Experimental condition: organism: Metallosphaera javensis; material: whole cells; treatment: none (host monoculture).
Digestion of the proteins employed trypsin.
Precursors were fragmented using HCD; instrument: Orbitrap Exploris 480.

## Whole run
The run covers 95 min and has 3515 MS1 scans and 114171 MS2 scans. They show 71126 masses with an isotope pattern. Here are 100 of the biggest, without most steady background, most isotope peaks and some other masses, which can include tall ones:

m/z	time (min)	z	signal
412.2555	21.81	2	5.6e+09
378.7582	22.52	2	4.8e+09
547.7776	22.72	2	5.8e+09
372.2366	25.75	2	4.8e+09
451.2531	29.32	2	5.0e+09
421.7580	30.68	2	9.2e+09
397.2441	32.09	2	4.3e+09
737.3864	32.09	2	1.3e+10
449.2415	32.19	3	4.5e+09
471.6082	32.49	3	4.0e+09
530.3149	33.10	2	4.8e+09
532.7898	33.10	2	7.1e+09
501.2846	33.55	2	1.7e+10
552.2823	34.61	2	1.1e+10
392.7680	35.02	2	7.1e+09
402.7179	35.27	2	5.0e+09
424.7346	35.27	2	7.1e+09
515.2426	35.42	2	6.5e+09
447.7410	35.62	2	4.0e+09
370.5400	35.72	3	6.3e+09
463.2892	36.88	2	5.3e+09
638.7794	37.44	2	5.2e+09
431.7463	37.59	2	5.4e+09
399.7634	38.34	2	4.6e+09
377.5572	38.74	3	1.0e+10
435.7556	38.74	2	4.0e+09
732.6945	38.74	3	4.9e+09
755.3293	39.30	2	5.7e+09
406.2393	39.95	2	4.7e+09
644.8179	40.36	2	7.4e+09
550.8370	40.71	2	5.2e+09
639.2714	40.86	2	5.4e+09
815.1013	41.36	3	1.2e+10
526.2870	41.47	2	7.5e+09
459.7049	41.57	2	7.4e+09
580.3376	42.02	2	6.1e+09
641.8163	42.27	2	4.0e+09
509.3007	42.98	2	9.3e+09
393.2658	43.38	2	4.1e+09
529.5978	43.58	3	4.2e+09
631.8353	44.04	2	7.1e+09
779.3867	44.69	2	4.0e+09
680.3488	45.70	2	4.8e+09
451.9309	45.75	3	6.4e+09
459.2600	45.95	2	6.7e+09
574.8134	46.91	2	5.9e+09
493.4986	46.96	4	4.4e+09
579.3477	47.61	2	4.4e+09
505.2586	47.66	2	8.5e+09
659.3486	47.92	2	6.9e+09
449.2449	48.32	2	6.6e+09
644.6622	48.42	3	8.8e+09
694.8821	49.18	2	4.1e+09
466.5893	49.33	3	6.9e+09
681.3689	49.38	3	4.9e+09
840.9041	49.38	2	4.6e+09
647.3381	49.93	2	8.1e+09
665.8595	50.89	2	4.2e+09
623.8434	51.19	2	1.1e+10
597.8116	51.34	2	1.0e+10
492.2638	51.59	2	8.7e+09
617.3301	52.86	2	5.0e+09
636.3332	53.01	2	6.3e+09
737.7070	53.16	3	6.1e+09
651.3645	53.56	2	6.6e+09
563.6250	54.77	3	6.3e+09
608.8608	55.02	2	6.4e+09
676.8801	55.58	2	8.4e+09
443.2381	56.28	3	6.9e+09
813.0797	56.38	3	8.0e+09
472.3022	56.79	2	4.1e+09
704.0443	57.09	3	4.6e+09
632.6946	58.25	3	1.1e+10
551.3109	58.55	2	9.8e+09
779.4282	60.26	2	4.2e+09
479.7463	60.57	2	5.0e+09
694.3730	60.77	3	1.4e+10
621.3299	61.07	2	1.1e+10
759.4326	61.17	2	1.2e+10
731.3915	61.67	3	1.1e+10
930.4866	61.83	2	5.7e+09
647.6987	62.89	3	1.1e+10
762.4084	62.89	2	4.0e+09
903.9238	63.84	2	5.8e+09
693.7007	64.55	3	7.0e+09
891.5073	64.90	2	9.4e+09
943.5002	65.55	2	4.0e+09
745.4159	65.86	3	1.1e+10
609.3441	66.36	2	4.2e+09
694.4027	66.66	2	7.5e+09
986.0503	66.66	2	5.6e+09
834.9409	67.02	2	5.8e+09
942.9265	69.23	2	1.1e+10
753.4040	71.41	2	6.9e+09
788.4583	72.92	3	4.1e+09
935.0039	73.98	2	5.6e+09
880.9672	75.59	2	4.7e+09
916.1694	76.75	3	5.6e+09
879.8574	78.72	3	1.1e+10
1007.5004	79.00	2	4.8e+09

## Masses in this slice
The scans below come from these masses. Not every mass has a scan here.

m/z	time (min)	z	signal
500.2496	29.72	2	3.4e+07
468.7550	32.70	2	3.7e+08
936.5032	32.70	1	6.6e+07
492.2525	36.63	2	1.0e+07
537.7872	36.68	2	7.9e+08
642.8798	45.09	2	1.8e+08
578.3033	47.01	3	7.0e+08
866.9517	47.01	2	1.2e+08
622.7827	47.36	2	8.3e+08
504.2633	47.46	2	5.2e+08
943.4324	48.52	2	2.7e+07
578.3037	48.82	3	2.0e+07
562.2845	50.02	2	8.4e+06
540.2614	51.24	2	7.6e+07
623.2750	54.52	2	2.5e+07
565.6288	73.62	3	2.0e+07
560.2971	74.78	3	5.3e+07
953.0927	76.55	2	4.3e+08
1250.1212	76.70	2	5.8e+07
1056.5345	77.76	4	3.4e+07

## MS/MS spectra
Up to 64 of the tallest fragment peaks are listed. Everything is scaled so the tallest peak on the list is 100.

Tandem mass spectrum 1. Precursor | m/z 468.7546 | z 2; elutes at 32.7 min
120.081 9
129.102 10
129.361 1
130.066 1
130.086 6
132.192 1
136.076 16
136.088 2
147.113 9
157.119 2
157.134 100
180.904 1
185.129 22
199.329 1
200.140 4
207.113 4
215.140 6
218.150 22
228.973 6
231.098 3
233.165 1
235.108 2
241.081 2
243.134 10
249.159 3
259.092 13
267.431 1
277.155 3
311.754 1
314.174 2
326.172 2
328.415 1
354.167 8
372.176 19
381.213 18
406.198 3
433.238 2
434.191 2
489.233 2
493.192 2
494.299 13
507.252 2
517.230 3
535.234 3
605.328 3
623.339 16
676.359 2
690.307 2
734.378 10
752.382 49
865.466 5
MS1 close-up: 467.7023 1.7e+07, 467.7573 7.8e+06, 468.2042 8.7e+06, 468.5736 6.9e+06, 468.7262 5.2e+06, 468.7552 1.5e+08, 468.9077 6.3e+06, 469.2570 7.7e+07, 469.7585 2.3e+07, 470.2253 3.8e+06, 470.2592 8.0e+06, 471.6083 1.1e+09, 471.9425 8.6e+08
Ion assignments: 147.113 = y1, 218.150 = y2, 381.213 = y3, 494.299 = y4, 623.339 = y5, 752.382 = y6, 865.466 = y7, 433.238 = y7^2+, 185.129 = b2, 314.174 = b3, 129.102 = y1-H2O, 130.086 = y1-NH3, 200.140 = y2-H2O, 605.328 = y5-H2O, 734.378 = y6-H2O, 157.134 = a2, 207.113 = internal-YA-CO, 215.140 = internal-LE-CO, 231.098 = internal-EE-CO, 235.108 = internal-YA, 241.081 = internal-EE-H2O, 243.134 = internal-LE, 249.159 = internal-LY-CO, 259.092 = internal-EE, 277.155 = internal-LY, 354.167 = internal-LEE-H2O, 372.176 = internal-LEE, 406.198 = internal-ELY, 136.076 = immonium Y
Best match: ALEELYAK
Estimated probability: 99%

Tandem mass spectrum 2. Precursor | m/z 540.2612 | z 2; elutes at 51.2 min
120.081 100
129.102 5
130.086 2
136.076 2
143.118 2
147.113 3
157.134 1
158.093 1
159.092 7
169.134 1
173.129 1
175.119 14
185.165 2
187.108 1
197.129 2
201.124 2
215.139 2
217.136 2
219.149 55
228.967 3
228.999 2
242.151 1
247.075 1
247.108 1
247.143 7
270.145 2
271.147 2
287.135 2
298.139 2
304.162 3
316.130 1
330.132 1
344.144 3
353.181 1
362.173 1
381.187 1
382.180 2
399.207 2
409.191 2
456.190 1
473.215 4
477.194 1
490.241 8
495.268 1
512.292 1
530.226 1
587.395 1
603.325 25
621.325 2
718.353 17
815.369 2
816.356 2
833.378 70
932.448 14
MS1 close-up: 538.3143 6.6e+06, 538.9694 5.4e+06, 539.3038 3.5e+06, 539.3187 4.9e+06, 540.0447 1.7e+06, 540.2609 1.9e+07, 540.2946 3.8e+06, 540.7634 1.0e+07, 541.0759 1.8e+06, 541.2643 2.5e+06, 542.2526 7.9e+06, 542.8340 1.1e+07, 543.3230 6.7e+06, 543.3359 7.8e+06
Ion assignments: 175.119 = y1, 304.162 = y2, 490.241 = y3, 603.325 = y4, 718.353 = y5, 833.378 = y6, 932.448 = y7, 247.143 = b2, 362.173 = b3, 477.194 = b4, 158.093 = y1-NH3, 287.135 = y2-NH3, 473.215 = y3-NH3, 815.369 = y6-H2O, 816.356 = y6-NH3, 219.149 = a2, 316.130 = internal-WE, 330.132 = internal-VDD, 344.144 = internal-DDL, 530.226 = internal-DDLW, 120.081 = immonium F, 159.092 = immonium W
Best match: FVDDLWER
Estimated probability: 99%

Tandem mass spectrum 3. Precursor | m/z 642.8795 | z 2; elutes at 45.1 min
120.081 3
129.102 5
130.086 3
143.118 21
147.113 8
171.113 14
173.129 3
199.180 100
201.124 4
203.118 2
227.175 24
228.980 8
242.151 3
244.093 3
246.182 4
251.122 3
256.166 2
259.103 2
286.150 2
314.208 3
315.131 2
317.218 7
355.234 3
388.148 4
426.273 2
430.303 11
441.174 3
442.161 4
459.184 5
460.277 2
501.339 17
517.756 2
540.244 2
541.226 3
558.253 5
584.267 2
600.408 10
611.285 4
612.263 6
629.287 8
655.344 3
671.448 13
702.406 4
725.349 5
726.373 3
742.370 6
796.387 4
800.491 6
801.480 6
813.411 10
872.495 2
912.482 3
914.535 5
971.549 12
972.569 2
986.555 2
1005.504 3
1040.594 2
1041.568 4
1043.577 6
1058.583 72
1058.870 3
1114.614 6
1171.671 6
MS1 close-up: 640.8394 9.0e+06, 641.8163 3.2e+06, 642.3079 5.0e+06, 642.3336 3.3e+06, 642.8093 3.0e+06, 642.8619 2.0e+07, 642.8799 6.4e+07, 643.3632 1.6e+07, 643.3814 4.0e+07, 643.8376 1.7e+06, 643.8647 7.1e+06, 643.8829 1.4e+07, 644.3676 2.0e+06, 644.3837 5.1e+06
Ion assignments: 147.113 = y1, 246.182 = y2, 317.218 = y3, 430.303 = y4, 501.339 = y5, 600.408 = y6, 671.448 = y7, 800.491 = y8, 914.535 = y9, 971.549 = y10, 1058.583 = y11, 1171.671 = y12, 227.175 = b2, 314.208 = b3, 129.102 = y1-H2O, 130.086 = y1-NH3, 1041.568 = y11-NH3, 199.180 = a2, 173.129 = internal-IS-CO, 201.124 = internal-IS, 244.093 = internal-NE, 256.166 = internal-ALA, 259.103 = internal-SGN, 315.131 = internal-NEA, 355.234 = internal-AVAL, 388.148 = internal-SGNE
Best match: IISGNEAVALAVK
Estimated probability: 99%
Probably co-isolated: AVAGGGAVEIEIAK, charge 2, m/z 642.86; its peaks: 171.113 = b2, 242.151 = b3, 460.277 = y4, 702.406 = y6, 986.555 = y10, 1043.577 = y11, 1114.614 = y12

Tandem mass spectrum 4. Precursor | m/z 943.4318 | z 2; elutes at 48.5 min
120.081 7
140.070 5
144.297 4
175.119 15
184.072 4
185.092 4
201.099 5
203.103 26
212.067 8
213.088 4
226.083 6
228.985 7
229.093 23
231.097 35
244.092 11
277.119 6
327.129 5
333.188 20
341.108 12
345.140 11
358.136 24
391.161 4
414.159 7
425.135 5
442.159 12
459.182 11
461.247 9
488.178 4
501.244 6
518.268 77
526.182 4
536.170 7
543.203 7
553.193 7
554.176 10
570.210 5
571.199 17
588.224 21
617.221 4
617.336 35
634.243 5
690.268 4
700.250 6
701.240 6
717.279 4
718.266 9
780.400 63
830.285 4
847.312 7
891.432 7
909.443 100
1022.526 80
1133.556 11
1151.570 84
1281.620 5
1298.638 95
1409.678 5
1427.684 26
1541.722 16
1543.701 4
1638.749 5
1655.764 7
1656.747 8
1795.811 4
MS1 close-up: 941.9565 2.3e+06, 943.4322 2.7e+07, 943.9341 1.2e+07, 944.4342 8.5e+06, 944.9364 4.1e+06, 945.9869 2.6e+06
Ion assignments: 175.119 = y1, 333.188 = y3, 461.247 = y4, 518.268 = y5, 617.336 = y6, 780.400 = y7, 909.443 = y8, 1022.526 = y9, 1151.570 = y10, 1298.638 = y11, 1427.684 = y12, 1541.722 = y13, 1655.764 = y14, 231.097 = b2, 345.140 = b3, 459.182 = b4, 588.224 = b5, 501.244 = y5-NH3, 891.432 = y8-H2O, 1133.556 = y10-H2O, 1281.620 = y11-NH3, 1409.678 = y12-H2O, 1638.749 = y14-NH3, 213.088 = b2-H2O, 327.129 = b3-H2O, 442.159 = b4-NH3, 570.210 = b5-H2O, 571.199 = b5-NH3, 717.279 = b6-H2O, 718.266 = b6-NH3, 847.312 = b7-NH3, 203.103 = a2, 201.099 = internal-NN-CO, 226.083 = internal-EN-H2O, 229.093 = internal-NN, 244.092 = internal-EN, 277.119 = internal-EF, 358.136 = internal-ENN, 391.161 = internal-NEF, 120.081 = immonium F
Best match: TENNEFEIEYVGQGTR
Estimated probability: 99%

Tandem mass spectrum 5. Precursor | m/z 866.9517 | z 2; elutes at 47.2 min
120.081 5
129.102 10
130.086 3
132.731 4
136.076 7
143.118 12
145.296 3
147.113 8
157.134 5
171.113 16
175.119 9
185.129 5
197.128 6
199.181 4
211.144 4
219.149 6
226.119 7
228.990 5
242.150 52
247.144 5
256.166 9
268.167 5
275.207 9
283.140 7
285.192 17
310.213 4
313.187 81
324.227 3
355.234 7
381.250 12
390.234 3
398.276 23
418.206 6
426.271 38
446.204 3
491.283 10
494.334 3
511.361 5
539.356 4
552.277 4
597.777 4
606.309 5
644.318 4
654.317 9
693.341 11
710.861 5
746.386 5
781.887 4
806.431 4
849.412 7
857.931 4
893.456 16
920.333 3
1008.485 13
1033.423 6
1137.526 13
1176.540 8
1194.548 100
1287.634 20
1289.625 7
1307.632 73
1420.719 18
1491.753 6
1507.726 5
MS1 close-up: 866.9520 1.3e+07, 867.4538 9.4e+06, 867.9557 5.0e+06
Ion assignments: 147.113 = y1, 275.207 = y2, 390.234 = y3, 491.283 = y4, 606.309 = y5, 693.341 = y6, 806.431 = y7, 893.456 = y8, 1008.485 = y9, 1137.526 = y10, 1194.548 = y11, 597.777 = y11^2+, 1307.632 = y12, 654.317 = y12^2+, 1420.719 = y13, 710.861 = y13^2+, 1491.753 = y14, 746.386 = y14^2+, 171.113 = b2, 242.150 = b3, 313.187 = b4, 426.271 = b5, 539.356 = b6, 129.102 = y1-H2O, 130.086 = y1-NH3, 1176.540 = y11-H2O, 1289.625 = y12-H2O, 143.118 = a2, 285.192 = a4, 398.276 = a5, 511.361 = a6, 157.134 = internal-LA-CO, 185.129 = internal-LA, 256.166 = internal-LAA, 355.234 = internal-AIIG
Best match: GLAAIIGEDSLSDTDKK
Estimated probability: 99%

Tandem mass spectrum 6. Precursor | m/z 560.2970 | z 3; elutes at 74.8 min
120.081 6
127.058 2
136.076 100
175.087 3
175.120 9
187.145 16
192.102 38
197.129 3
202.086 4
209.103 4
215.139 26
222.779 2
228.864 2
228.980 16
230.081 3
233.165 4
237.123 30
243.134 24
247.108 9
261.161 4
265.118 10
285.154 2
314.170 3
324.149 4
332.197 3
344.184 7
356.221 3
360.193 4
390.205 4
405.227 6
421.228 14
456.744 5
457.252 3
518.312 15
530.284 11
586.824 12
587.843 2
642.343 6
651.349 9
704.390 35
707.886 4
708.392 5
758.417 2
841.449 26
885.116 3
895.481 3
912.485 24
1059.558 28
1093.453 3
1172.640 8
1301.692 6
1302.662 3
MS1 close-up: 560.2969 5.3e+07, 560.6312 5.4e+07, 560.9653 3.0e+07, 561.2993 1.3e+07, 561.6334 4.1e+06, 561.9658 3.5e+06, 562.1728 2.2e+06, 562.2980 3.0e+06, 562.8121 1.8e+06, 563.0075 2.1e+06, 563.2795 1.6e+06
Ion assignments: 175.120 = y1, 405.227 = y3, 518.312 = y4, 704.390 = y5, 841.449 = y6, 421.228 = y6^2+, 912.485 = y7, 456.744 = y7^2+, 1059.558 = y8, 530.284 = y8^2+, 1172.640 = y9, 586.824 = y9^2+, 1301.692 = y10, 651.349 = y10^2+, 707.886 = y11^2+, 758.417 = y12^2+, 265.118 = b2, 344.184 = y5-NH3^2+, 642.343 = y10-H2O^2+, 247.108 = b2-H2O, 360.193 = b3-H2O, 237.123 = a2, 187.145 = internal-TL-CO, 197.129 = internal-TL-H2O, 209.103 = internal-AH, 215.139 = internal-TL, 233.165 = internal-IF-CO, 243.134 = internal-LE, 261.161 = internal-IF, 332.197 = internal-IFA, 356.221 = internal-LEI, 390.205 = internal-EIF, 120.081 = immonium F, 136.076 = immonium Y, 708.392 = y11^2+ M+1
Best match: YTLEIFAHWLMVR
Estimated probability: 99%

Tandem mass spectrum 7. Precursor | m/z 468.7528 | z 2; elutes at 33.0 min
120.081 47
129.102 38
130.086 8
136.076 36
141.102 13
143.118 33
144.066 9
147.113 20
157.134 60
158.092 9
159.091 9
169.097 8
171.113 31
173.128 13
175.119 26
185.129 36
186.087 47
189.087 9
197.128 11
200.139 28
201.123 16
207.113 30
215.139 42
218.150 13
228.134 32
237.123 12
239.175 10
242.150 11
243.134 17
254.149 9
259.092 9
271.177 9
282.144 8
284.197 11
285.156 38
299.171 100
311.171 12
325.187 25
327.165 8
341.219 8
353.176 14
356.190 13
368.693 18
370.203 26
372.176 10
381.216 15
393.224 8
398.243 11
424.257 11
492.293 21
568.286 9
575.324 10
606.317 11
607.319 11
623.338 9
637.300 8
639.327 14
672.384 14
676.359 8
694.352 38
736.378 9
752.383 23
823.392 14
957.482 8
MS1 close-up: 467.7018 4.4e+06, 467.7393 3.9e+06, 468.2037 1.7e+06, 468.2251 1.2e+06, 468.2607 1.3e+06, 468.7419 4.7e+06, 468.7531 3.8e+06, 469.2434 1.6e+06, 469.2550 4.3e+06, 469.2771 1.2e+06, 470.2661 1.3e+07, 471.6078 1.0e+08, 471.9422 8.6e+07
Same precursor as scan 1 and at about the same time. The peaks in common include scan 1's b2, y1, y2, y3, y5 and y6.
Ion assignments: 147.113 = y1, 218.150 = y2, 381.216 = y3, 623.338 = y5, 752.383 = y6, 185.129 = b2, 129.102 = y1-H2O, 130.086 = y1-NH3, 200.139 = y2-H2O, 201.123 = y2-NH3, 606.317 = y5-NH3, 157.134 = a2, 136.076 = immonium Y
Best match: ALEELYAK
Estimated probability: 75%

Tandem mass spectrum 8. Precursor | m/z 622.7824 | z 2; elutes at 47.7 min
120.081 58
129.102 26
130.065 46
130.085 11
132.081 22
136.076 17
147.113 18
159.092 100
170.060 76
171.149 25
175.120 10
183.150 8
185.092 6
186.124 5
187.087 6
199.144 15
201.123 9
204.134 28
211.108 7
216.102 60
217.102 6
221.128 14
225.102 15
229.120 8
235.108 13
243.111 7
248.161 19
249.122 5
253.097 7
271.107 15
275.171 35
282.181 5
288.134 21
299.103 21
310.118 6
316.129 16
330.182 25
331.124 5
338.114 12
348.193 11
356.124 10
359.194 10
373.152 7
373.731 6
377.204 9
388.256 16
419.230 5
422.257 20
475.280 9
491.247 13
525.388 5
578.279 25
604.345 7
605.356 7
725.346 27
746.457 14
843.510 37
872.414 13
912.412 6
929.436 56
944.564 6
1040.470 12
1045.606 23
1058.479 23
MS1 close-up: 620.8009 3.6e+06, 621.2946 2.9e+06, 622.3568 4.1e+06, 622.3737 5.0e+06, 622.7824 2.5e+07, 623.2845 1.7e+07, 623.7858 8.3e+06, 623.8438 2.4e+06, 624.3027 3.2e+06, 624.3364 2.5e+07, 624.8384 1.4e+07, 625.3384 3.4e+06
Ion assignments: 147.113 = y1, 248.161 = y2, 377.204 = y3, 491.247 = y4, 578.279 = y5, 725.346 = y6, 872.414 = y7, 929.436 = y8, 1058.479 = y9, 316.129 = b2, 373.152 = b3, 129.102 = y1-H2O, 130.085 = y1-NH3, 359.194 = y3-H2O, 912.412 = y8-NH3, 1040.470 = y9-H2O, 288.134 = a2, 331.124 = internal-SNE, 120.081 = immonium F, 159.092 = immonium W
Best match: WEGFFSNETK
Estimated probability: 99%

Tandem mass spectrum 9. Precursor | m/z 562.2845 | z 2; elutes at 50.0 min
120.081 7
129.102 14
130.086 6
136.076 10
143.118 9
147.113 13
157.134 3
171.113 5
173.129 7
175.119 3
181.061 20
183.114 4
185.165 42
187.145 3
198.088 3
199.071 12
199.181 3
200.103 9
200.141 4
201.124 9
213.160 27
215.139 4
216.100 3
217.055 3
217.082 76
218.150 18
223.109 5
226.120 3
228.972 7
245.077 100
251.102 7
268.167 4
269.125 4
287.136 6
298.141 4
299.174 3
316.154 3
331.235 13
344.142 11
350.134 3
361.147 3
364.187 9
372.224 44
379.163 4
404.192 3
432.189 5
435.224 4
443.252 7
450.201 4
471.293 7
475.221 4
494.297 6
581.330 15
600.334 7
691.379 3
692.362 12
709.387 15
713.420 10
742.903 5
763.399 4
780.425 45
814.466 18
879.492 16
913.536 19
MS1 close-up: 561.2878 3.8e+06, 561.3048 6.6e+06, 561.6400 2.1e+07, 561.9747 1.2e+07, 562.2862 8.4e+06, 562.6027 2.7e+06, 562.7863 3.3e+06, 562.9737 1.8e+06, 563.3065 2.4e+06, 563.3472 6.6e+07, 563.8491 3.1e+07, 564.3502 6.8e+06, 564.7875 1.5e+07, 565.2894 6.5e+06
Ion assignments: 147.113 = y1, 218.150 = y2, 331.235 = y3, 494.297 = y4, 581.330 = y5, 709.387 = y6, 780.425 = y7, 879.492 = y8, 245.077 = b2, 344.142 = b3, 129.102 = y1-H2O, 130.086 = y1-NH3, 200.141 = y2-H2O, 201.124 = y2-NH3, 691.379 = y6-H2O, 692.362 = y6-NH3, 763.399 = y7-NH3, 217.082 = a2, 316.154 = a3, 143.118 = internal-VA-CO, 171.113 = internal-VA, 198.088 = internal-QS-H2O, 200.103 = internal-AQ, 216.100 = internal-QS, 223.109 = internal-SY-CO, 251.102 = internal-SY, 269.125 = internal-AQS-H2O, 287.136 = internal-AQS, 299.174 = internal-VAQ, 361.147 = internal-QSY-H2O, 364.187 = internal-SYL, 379.163 = internal-QSY, 435.224 = internal-SYLA, 450.201 = internal-AQSY, 136.076 = immonium Y
Best match: DEVAQSYLAK
Estimated probability: 99%

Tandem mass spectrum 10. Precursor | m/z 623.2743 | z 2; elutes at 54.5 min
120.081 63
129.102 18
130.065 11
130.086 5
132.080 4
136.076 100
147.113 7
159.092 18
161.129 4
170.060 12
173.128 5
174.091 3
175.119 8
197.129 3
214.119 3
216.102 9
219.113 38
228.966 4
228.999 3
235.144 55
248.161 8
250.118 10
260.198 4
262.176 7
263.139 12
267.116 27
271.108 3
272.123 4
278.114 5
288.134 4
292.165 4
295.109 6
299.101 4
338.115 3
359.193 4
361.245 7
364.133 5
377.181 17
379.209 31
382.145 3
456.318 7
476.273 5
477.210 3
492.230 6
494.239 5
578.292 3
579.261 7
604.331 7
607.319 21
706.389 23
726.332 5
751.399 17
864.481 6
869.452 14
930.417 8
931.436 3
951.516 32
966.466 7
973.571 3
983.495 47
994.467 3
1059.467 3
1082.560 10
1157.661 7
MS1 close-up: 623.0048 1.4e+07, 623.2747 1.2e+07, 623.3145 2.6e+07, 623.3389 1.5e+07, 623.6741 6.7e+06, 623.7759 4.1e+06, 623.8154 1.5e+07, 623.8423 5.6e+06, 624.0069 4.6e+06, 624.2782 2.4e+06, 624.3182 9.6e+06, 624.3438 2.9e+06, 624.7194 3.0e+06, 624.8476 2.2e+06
Against scan 8, this peptide measures about 0.98 Da heavier. The peaks in common include that scan's y1 and y2. Shifted by that mass: scan 8's y4 to 492.230, y5 to 579.261, y6 to 726.332, y8 to 930.417, y9 to 1059.467.
Ion assignments: 147.113 = y1, 248.161 = y2, 492.230 = y4, 579.261 = y5, 726.332 = y6, 930.417 = y8, 1059.467 = y9, 129.102 = y1-H2O, 130.086 = y1-NH3, 359.193 = y3-H2O, 288.134 = a2, 120.081 = immonium F, 159.092 = immonium W
Best match: WEGFFSN(deam)ETK
Estimated probability: 95%

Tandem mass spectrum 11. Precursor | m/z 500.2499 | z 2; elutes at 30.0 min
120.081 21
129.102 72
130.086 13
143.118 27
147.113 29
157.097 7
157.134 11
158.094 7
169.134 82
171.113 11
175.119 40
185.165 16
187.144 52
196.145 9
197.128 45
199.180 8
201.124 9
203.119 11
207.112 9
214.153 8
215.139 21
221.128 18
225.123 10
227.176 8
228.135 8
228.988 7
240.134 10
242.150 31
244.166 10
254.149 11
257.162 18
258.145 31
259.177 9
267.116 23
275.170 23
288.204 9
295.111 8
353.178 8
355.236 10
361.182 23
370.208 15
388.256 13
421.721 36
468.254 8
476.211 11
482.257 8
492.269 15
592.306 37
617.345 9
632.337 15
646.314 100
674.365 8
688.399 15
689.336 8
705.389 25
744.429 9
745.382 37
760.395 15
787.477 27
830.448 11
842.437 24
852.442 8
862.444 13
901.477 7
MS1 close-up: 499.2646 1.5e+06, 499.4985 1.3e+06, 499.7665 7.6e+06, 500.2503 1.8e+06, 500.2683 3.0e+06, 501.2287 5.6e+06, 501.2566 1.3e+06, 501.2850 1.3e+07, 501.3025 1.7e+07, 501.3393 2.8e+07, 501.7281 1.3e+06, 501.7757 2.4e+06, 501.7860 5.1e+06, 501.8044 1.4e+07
Ion assignments: 175.119 = y1, 592.306 = y6, 705.389 = y7, 295.111 = b2, 158.094 = y1-NH3, 267.116 = a2, 468.254 = parent-CH4SO^2+, 120.081 = immonium F
Best match: M(ox)FLGSVSSR
Estimated probability: 90%

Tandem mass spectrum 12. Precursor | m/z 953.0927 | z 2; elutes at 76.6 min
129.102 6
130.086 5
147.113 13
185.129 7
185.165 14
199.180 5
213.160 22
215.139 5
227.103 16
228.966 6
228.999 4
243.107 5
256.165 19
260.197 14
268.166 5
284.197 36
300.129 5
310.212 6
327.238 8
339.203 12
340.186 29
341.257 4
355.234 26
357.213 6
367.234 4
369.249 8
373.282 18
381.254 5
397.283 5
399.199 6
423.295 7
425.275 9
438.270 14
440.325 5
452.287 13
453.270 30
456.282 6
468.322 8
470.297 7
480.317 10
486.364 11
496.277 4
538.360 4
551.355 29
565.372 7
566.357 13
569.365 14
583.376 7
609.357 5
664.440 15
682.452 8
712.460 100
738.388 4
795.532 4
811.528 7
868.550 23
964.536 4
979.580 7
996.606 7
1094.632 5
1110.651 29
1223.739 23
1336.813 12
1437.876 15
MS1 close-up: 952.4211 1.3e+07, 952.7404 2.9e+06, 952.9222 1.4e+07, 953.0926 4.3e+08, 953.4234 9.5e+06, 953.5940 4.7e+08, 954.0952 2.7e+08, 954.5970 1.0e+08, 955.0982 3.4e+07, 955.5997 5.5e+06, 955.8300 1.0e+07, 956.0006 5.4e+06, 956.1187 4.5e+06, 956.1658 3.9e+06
Ion assignments: 147.113 = y1, 260.197 = y2, 373.282 = y3, 486.364 = y4, 712.460 = y6, 811.528 = y7, 868.550 = y8, 996.606 = y9, 1110.651 = y10, 1223.739 = y11, 1336.813 = y12, 1437.876 = y13, 213.160 = b2, 284.197 = b3, 355.234 = b4, 468.322 = b5, 569.365 = b6, 682.452 = b7, 795.532 = b8, 129.102 = y1-H2O, 130.086 = y1-NH3, 979.580 = y9-NH3, 551.355 = b6-H2O, 664.440 = b7-H2O, 185.165 = a2, 327.238 = a4, 440.325 = a5, 185.129 = internal-LA, 215.139 = internal-LT, 227.103 = internal-PE, 243.107 = internal-NQ, 256.165 = internal-LAA, 300.129 = internal-NQG, 340.186 = internal-PEI, 357.213 = internal-AALT, 369.249 = internal-LAAL, 399.199 = internal-NQGV, 453.270 = internal-PEII, 566.357 = internal-PEIII
Best match: VLAALTLLNQGVPEIIIK
Estimated probability: 99%

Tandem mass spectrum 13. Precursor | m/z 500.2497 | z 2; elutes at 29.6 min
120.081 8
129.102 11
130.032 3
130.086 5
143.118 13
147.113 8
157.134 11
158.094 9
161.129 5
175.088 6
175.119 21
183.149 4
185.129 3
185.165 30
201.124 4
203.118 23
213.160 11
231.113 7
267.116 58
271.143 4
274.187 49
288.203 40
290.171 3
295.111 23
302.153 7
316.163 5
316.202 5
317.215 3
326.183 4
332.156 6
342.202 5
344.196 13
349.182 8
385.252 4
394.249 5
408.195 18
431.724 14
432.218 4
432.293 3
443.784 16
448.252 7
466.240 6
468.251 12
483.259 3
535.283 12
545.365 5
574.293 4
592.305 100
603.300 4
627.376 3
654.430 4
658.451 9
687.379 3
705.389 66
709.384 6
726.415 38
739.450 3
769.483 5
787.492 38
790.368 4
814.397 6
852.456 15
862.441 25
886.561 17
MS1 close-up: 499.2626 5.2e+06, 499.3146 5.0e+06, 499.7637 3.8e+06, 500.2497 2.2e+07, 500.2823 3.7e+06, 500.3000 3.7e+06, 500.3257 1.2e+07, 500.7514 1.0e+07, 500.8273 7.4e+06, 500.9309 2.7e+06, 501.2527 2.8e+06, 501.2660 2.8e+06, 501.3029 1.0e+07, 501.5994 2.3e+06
The same precursor as scan 11 and at about the same time. The peaks in common include that scan's b2, y1, y6 and y7.
Ion assignments: 175.119 = y1, 349.182 = y3, 448.252 = y4, 535.283 = y5, 592.305 = y6, 705.389 = y7, 852.456 = y8, 295.111 = b2, 408.195 = b3, 158.094 = y1-NH3, 332.156 = y3-NH3, 574.293 = y6-H2O, 687.379 = y7-H2O, 344.196 = y7-H2O^2+, 231.113 = b2-CH4SO, 267.116 = a2, 468.251 = parent-CH4SO^2+, 120.081 = immonium F
Best match: M(ox)FLGSVSSR
Estimated probability: 99%

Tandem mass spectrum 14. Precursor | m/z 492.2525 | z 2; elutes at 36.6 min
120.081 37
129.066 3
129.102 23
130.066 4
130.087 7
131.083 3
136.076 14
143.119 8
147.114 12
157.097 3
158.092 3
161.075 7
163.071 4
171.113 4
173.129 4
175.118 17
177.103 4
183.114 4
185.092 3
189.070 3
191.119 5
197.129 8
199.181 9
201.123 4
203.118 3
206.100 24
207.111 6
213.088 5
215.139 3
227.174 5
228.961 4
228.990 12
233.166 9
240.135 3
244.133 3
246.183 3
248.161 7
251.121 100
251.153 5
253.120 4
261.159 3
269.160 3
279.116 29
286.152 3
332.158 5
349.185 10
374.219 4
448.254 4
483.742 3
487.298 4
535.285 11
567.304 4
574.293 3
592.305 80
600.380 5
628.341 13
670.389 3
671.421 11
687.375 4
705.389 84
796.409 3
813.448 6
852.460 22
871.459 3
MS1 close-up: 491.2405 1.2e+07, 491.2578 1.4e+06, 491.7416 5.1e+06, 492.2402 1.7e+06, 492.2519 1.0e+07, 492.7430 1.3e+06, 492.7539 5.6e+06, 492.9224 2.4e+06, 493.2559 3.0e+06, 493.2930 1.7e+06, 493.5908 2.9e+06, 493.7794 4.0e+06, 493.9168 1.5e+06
Relative to scan 13, this peptide measures about 15.99 Da lighter. Shared peaks include that scan's y1, y3, y4, y5, y6, y7 and y8. Moved by the same mass: that scan's b2 to 279.116.
Ion assignments: 175.118 = y1, 349.185 = y3, 448.254 = y4, 535.285 = y5, 592.305 = y6, 705.389 = y7, 852.460 = y8, 279.116 = b2, 158.092 = y1-NH3, 332.158 = y3-NH3, 574.293 = y6-H2O, 687.375 = y7-H2O, 251.121 = a2, 483.742 = parent-NH3^2+, 143.119 = internal-LG-CO, 171.113 = internal-LG, 233.166 = internal-FL-CO, 261.159 = internal-FL, 120.081 = immonium F
Best match: MFLGSVSSR
Estimated probability: 99%

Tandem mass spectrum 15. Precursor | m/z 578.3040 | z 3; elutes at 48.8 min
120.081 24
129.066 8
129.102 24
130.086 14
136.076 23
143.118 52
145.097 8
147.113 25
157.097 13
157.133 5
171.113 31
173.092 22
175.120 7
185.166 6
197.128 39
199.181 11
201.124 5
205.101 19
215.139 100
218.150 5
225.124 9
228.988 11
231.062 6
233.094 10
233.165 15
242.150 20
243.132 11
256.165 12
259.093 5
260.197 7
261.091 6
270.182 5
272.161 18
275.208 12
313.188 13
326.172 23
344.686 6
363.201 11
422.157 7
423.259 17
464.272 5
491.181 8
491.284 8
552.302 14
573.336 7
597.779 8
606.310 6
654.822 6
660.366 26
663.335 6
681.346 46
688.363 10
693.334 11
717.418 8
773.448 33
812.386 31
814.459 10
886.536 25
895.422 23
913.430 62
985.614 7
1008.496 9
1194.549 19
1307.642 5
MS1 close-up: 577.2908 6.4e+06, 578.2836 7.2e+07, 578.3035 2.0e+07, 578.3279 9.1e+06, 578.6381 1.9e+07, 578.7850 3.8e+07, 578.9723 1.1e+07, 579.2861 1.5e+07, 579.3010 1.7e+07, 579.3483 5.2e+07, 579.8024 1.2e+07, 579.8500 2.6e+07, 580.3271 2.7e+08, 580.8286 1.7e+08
The same neutral mass as scan 5, in a different charge state, but 2 min later. The peaks in common include that scan's y1, y2, y4, y5, y9, y11, y11^2+ and y12.
Ion assignments: 147.113 = y1, 275.208 = y2, 491.284 = y4, 606.310 = y5, 1008.496 = y9, 1194.549 = y11, 597.779 = y11^2+, 1307.642 = y12, 171.113 = b2, 242.150 = b3, 313.188 = b4, 129.102 = y1-H2O, 130.086 = y1-NH3, 143.118 = a2, 256.165 = internal-LAA
Best match: GLAAIIGEDSLSDTDKK
Estimated probability: 99%

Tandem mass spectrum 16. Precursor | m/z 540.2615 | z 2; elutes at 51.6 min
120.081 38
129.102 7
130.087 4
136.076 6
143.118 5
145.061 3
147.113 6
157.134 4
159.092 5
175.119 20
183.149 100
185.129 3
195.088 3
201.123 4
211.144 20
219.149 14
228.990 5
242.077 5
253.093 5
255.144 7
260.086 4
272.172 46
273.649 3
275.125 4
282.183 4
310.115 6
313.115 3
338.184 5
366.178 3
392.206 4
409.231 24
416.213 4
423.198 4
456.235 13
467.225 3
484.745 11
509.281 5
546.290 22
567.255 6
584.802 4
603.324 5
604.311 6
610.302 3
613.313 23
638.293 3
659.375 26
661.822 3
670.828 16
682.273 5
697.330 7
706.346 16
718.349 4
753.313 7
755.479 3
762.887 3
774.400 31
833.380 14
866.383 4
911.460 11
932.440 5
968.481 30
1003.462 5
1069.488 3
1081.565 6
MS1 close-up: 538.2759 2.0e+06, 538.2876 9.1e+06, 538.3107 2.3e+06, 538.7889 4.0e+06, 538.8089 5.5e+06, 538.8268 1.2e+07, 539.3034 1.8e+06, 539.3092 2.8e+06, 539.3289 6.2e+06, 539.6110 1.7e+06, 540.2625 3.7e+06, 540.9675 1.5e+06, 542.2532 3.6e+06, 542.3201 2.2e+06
The same precursor as scan 2 and at about the same time. Recurring here: that scan's y1, y4, y5, y6 and y7.
Ion assignments: 175.119 = y1, 603.324 = y4, 718.349 = y5, 833.380 = y6, 932.440 = y7, 219.149 = a2, 120.081 = immonium F, 159.092 = immonium W
Best match: FVDDLWER
Estimated probability: 99%

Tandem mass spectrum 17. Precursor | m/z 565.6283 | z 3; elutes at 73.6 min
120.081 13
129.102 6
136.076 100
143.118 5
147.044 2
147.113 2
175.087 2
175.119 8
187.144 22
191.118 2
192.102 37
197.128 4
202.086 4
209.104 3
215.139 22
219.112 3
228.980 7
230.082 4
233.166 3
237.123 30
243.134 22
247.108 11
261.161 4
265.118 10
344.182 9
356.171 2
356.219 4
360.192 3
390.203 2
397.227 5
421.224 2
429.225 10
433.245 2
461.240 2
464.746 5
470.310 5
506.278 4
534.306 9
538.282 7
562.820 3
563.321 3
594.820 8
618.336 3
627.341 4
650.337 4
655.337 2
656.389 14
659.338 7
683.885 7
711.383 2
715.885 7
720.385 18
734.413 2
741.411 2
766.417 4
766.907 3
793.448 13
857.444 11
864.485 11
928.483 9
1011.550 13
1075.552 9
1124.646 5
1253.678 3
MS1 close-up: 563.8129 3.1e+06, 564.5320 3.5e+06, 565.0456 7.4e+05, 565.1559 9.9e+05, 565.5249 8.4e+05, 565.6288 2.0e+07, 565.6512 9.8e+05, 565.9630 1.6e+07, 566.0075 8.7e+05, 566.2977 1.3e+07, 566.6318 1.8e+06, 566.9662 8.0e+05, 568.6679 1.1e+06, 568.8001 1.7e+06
Against scan 6, the neutral mass is about 15.99 Da heavier. Shared peaks include scan 6's b2 and y1. Shifted by that mass, divided by the ion's charge: scan 6's y3 to 421.224, y4 to 534.306, y5 to 720.385, y6 to 857.444, y6^2+ to 429.225.
Ion assignments: 175.119 = y1, 421.224 = y3, 534.306 = y4, 720.385 = y5, 857.444 = y6, 429.225 = y6^2+, 928.483 = y7, 464.746 = y7^2+, 1075.552 = y8, 538.282 = y8^2+, 594.820 = y9^2+, 659.338 = y10^2+, 715.885 = y11^2+, 766.417 = y12^2+, 265.118 = b2, 470.310 = y4-CH4SO, 656.389 = y5-CH4SO, 793.448 = y6-CH4SO, 397.227 = y6-CH4SO^2+, 864.485 = y7-CH4SO, 1011.550 = y8-CH4SO, 506.278 = y8-CH4SO^2+, 562.820 = y9-CH4SO^2+, 1253.678 = y10-CH4SO, 627.341 = y10-CH4SO^2+, 650.337 = y10-H2O^2+, 683.885 = y11-CH4SO^2+, 734.413 = y12-CH4SO^2+, 247.108 = b2-H2O, 360.192 = b3-H2O, 237.123 = a2, 187.144 = internal-TL-CO, 191.118 = internal-FA-CO, 197.128 = internal-TL-H2O, 209.104 = internal-AH, 215.139 = internal-TL, 219.112 = internal-FA, 233.166 = internal-IF-CO, 243.134 = internal-LE, 261.161 = internal-IF, 344.182 = internal-TLE, 356.171 = internal-FAH, 356.219 = internal-LEI, 390.203 = internal-EIF, 461.240 = internal-EIFA, 120.081 = immonium F, 136.076 = immonium Y, 563.321 = y9-CH4SO^2+ M+1
Best match: YTLEIFAHWLM(ox)VR
Estimated probability: 99%

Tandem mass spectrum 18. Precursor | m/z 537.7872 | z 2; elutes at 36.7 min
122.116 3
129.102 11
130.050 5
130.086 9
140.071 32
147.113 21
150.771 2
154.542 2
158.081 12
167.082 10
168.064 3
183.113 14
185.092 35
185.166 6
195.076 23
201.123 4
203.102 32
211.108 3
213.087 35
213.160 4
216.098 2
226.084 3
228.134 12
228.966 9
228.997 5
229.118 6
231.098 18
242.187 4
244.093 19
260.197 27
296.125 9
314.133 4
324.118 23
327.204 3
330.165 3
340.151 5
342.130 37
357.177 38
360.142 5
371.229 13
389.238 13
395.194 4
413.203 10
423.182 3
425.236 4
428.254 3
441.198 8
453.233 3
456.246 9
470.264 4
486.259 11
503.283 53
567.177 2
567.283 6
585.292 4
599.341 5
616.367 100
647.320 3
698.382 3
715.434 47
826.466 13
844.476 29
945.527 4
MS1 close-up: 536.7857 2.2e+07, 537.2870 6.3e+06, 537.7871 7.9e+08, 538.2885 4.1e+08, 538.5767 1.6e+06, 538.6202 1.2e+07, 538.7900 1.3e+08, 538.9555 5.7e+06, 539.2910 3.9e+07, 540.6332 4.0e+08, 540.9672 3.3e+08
Ion assignments: no assignments
Best match: no reliable match

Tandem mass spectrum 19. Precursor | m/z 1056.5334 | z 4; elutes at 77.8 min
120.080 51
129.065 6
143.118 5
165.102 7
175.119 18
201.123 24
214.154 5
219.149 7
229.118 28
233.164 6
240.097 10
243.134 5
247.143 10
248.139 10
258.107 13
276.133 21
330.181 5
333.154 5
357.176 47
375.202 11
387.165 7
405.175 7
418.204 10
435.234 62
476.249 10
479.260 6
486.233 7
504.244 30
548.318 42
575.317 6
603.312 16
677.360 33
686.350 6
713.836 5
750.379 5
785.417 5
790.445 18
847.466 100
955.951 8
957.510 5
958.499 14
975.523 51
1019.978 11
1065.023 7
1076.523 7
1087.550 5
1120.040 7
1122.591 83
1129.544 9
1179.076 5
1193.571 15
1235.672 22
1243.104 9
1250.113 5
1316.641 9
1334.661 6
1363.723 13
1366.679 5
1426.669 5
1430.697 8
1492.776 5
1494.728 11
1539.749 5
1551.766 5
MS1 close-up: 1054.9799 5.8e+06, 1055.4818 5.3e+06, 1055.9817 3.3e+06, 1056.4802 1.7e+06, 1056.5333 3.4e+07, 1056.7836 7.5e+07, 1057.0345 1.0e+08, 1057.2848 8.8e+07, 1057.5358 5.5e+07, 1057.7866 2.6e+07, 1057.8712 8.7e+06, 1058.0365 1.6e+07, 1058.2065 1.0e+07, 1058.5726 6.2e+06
Ion assignments: no assignments
Best match: not identified

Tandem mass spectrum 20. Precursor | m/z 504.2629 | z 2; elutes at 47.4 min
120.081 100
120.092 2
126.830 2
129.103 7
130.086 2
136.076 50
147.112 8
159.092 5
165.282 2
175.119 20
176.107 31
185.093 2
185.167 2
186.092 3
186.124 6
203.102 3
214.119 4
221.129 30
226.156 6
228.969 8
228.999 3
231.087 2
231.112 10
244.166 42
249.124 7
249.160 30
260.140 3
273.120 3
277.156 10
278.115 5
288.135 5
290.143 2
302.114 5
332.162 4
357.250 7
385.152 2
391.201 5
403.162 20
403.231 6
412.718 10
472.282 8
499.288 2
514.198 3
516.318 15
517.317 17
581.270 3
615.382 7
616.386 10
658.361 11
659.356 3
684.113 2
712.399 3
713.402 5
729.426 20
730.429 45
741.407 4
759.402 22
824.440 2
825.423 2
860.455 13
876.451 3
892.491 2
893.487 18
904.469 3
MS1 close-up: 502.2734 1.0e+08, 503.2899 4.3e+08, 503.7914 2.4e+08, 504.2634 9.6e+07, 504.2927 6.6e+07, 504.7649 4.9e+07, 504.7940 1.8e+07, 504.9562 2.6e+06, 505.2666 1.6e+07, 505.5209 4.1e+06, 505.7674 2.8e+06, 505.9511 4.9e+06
Ion assignments: 147.112 = y1, 244.166 = y2, 357.250 = y3, 472.282 = y4, 658.361 = y5, 759.402 = y6, 860.455 = y7, 249.124 = b2, 129.103 = y1-H2O, 130.086 = y1-NH3, 226.156 = y2-H2O, 741.407 = y6-H2O, 231.112 = b2-H2O, 332.162 = b3-H2O, 221.129 = a2, 385.152 = internal-TWD-H2O, 403.162 = internal-TWD, 120.081 = immonium F, 159.092 = immonium W
Best match: FTTWDLPK
Estimated probability: 99%

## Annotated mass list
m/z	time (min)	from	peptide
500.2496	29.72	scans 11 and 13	M(ox)FLGSVSSR
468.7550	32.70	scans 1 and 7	ALEELYAK
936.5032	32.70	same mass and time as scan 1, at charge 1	ALEELYAK
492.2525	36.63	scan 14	MFLGSVSSR
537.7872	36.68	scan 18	not assigned
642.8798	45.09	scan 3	IISGNEAVALAVK
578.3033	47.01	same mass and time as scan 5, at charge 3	GLAAIIGEDSLSDTDKK
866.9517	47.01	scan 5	GLAAIIGEDSLSDTDKK
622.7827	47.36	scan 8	WEGFFSNETK
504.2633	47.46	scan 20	FTTWDLPK
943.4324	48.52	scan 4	TENNEFEIEYVGQGTR
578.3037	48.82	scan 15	GLAAIIGEDSLSDTDKK
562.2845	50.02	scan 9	DEVAQSYLAK
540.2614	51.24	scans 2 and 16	FVDDLWER
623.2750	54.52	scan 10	WEGFFSN(deam)ETK
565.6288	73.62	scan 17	YTLEIFAHWLM(ox)VR
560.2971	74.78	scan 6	YTLEIFAHWLMVR
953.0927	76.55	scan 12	VLAALTLLNQGVPEIIIK
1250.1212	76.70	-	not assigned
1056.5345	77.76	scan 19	not assigned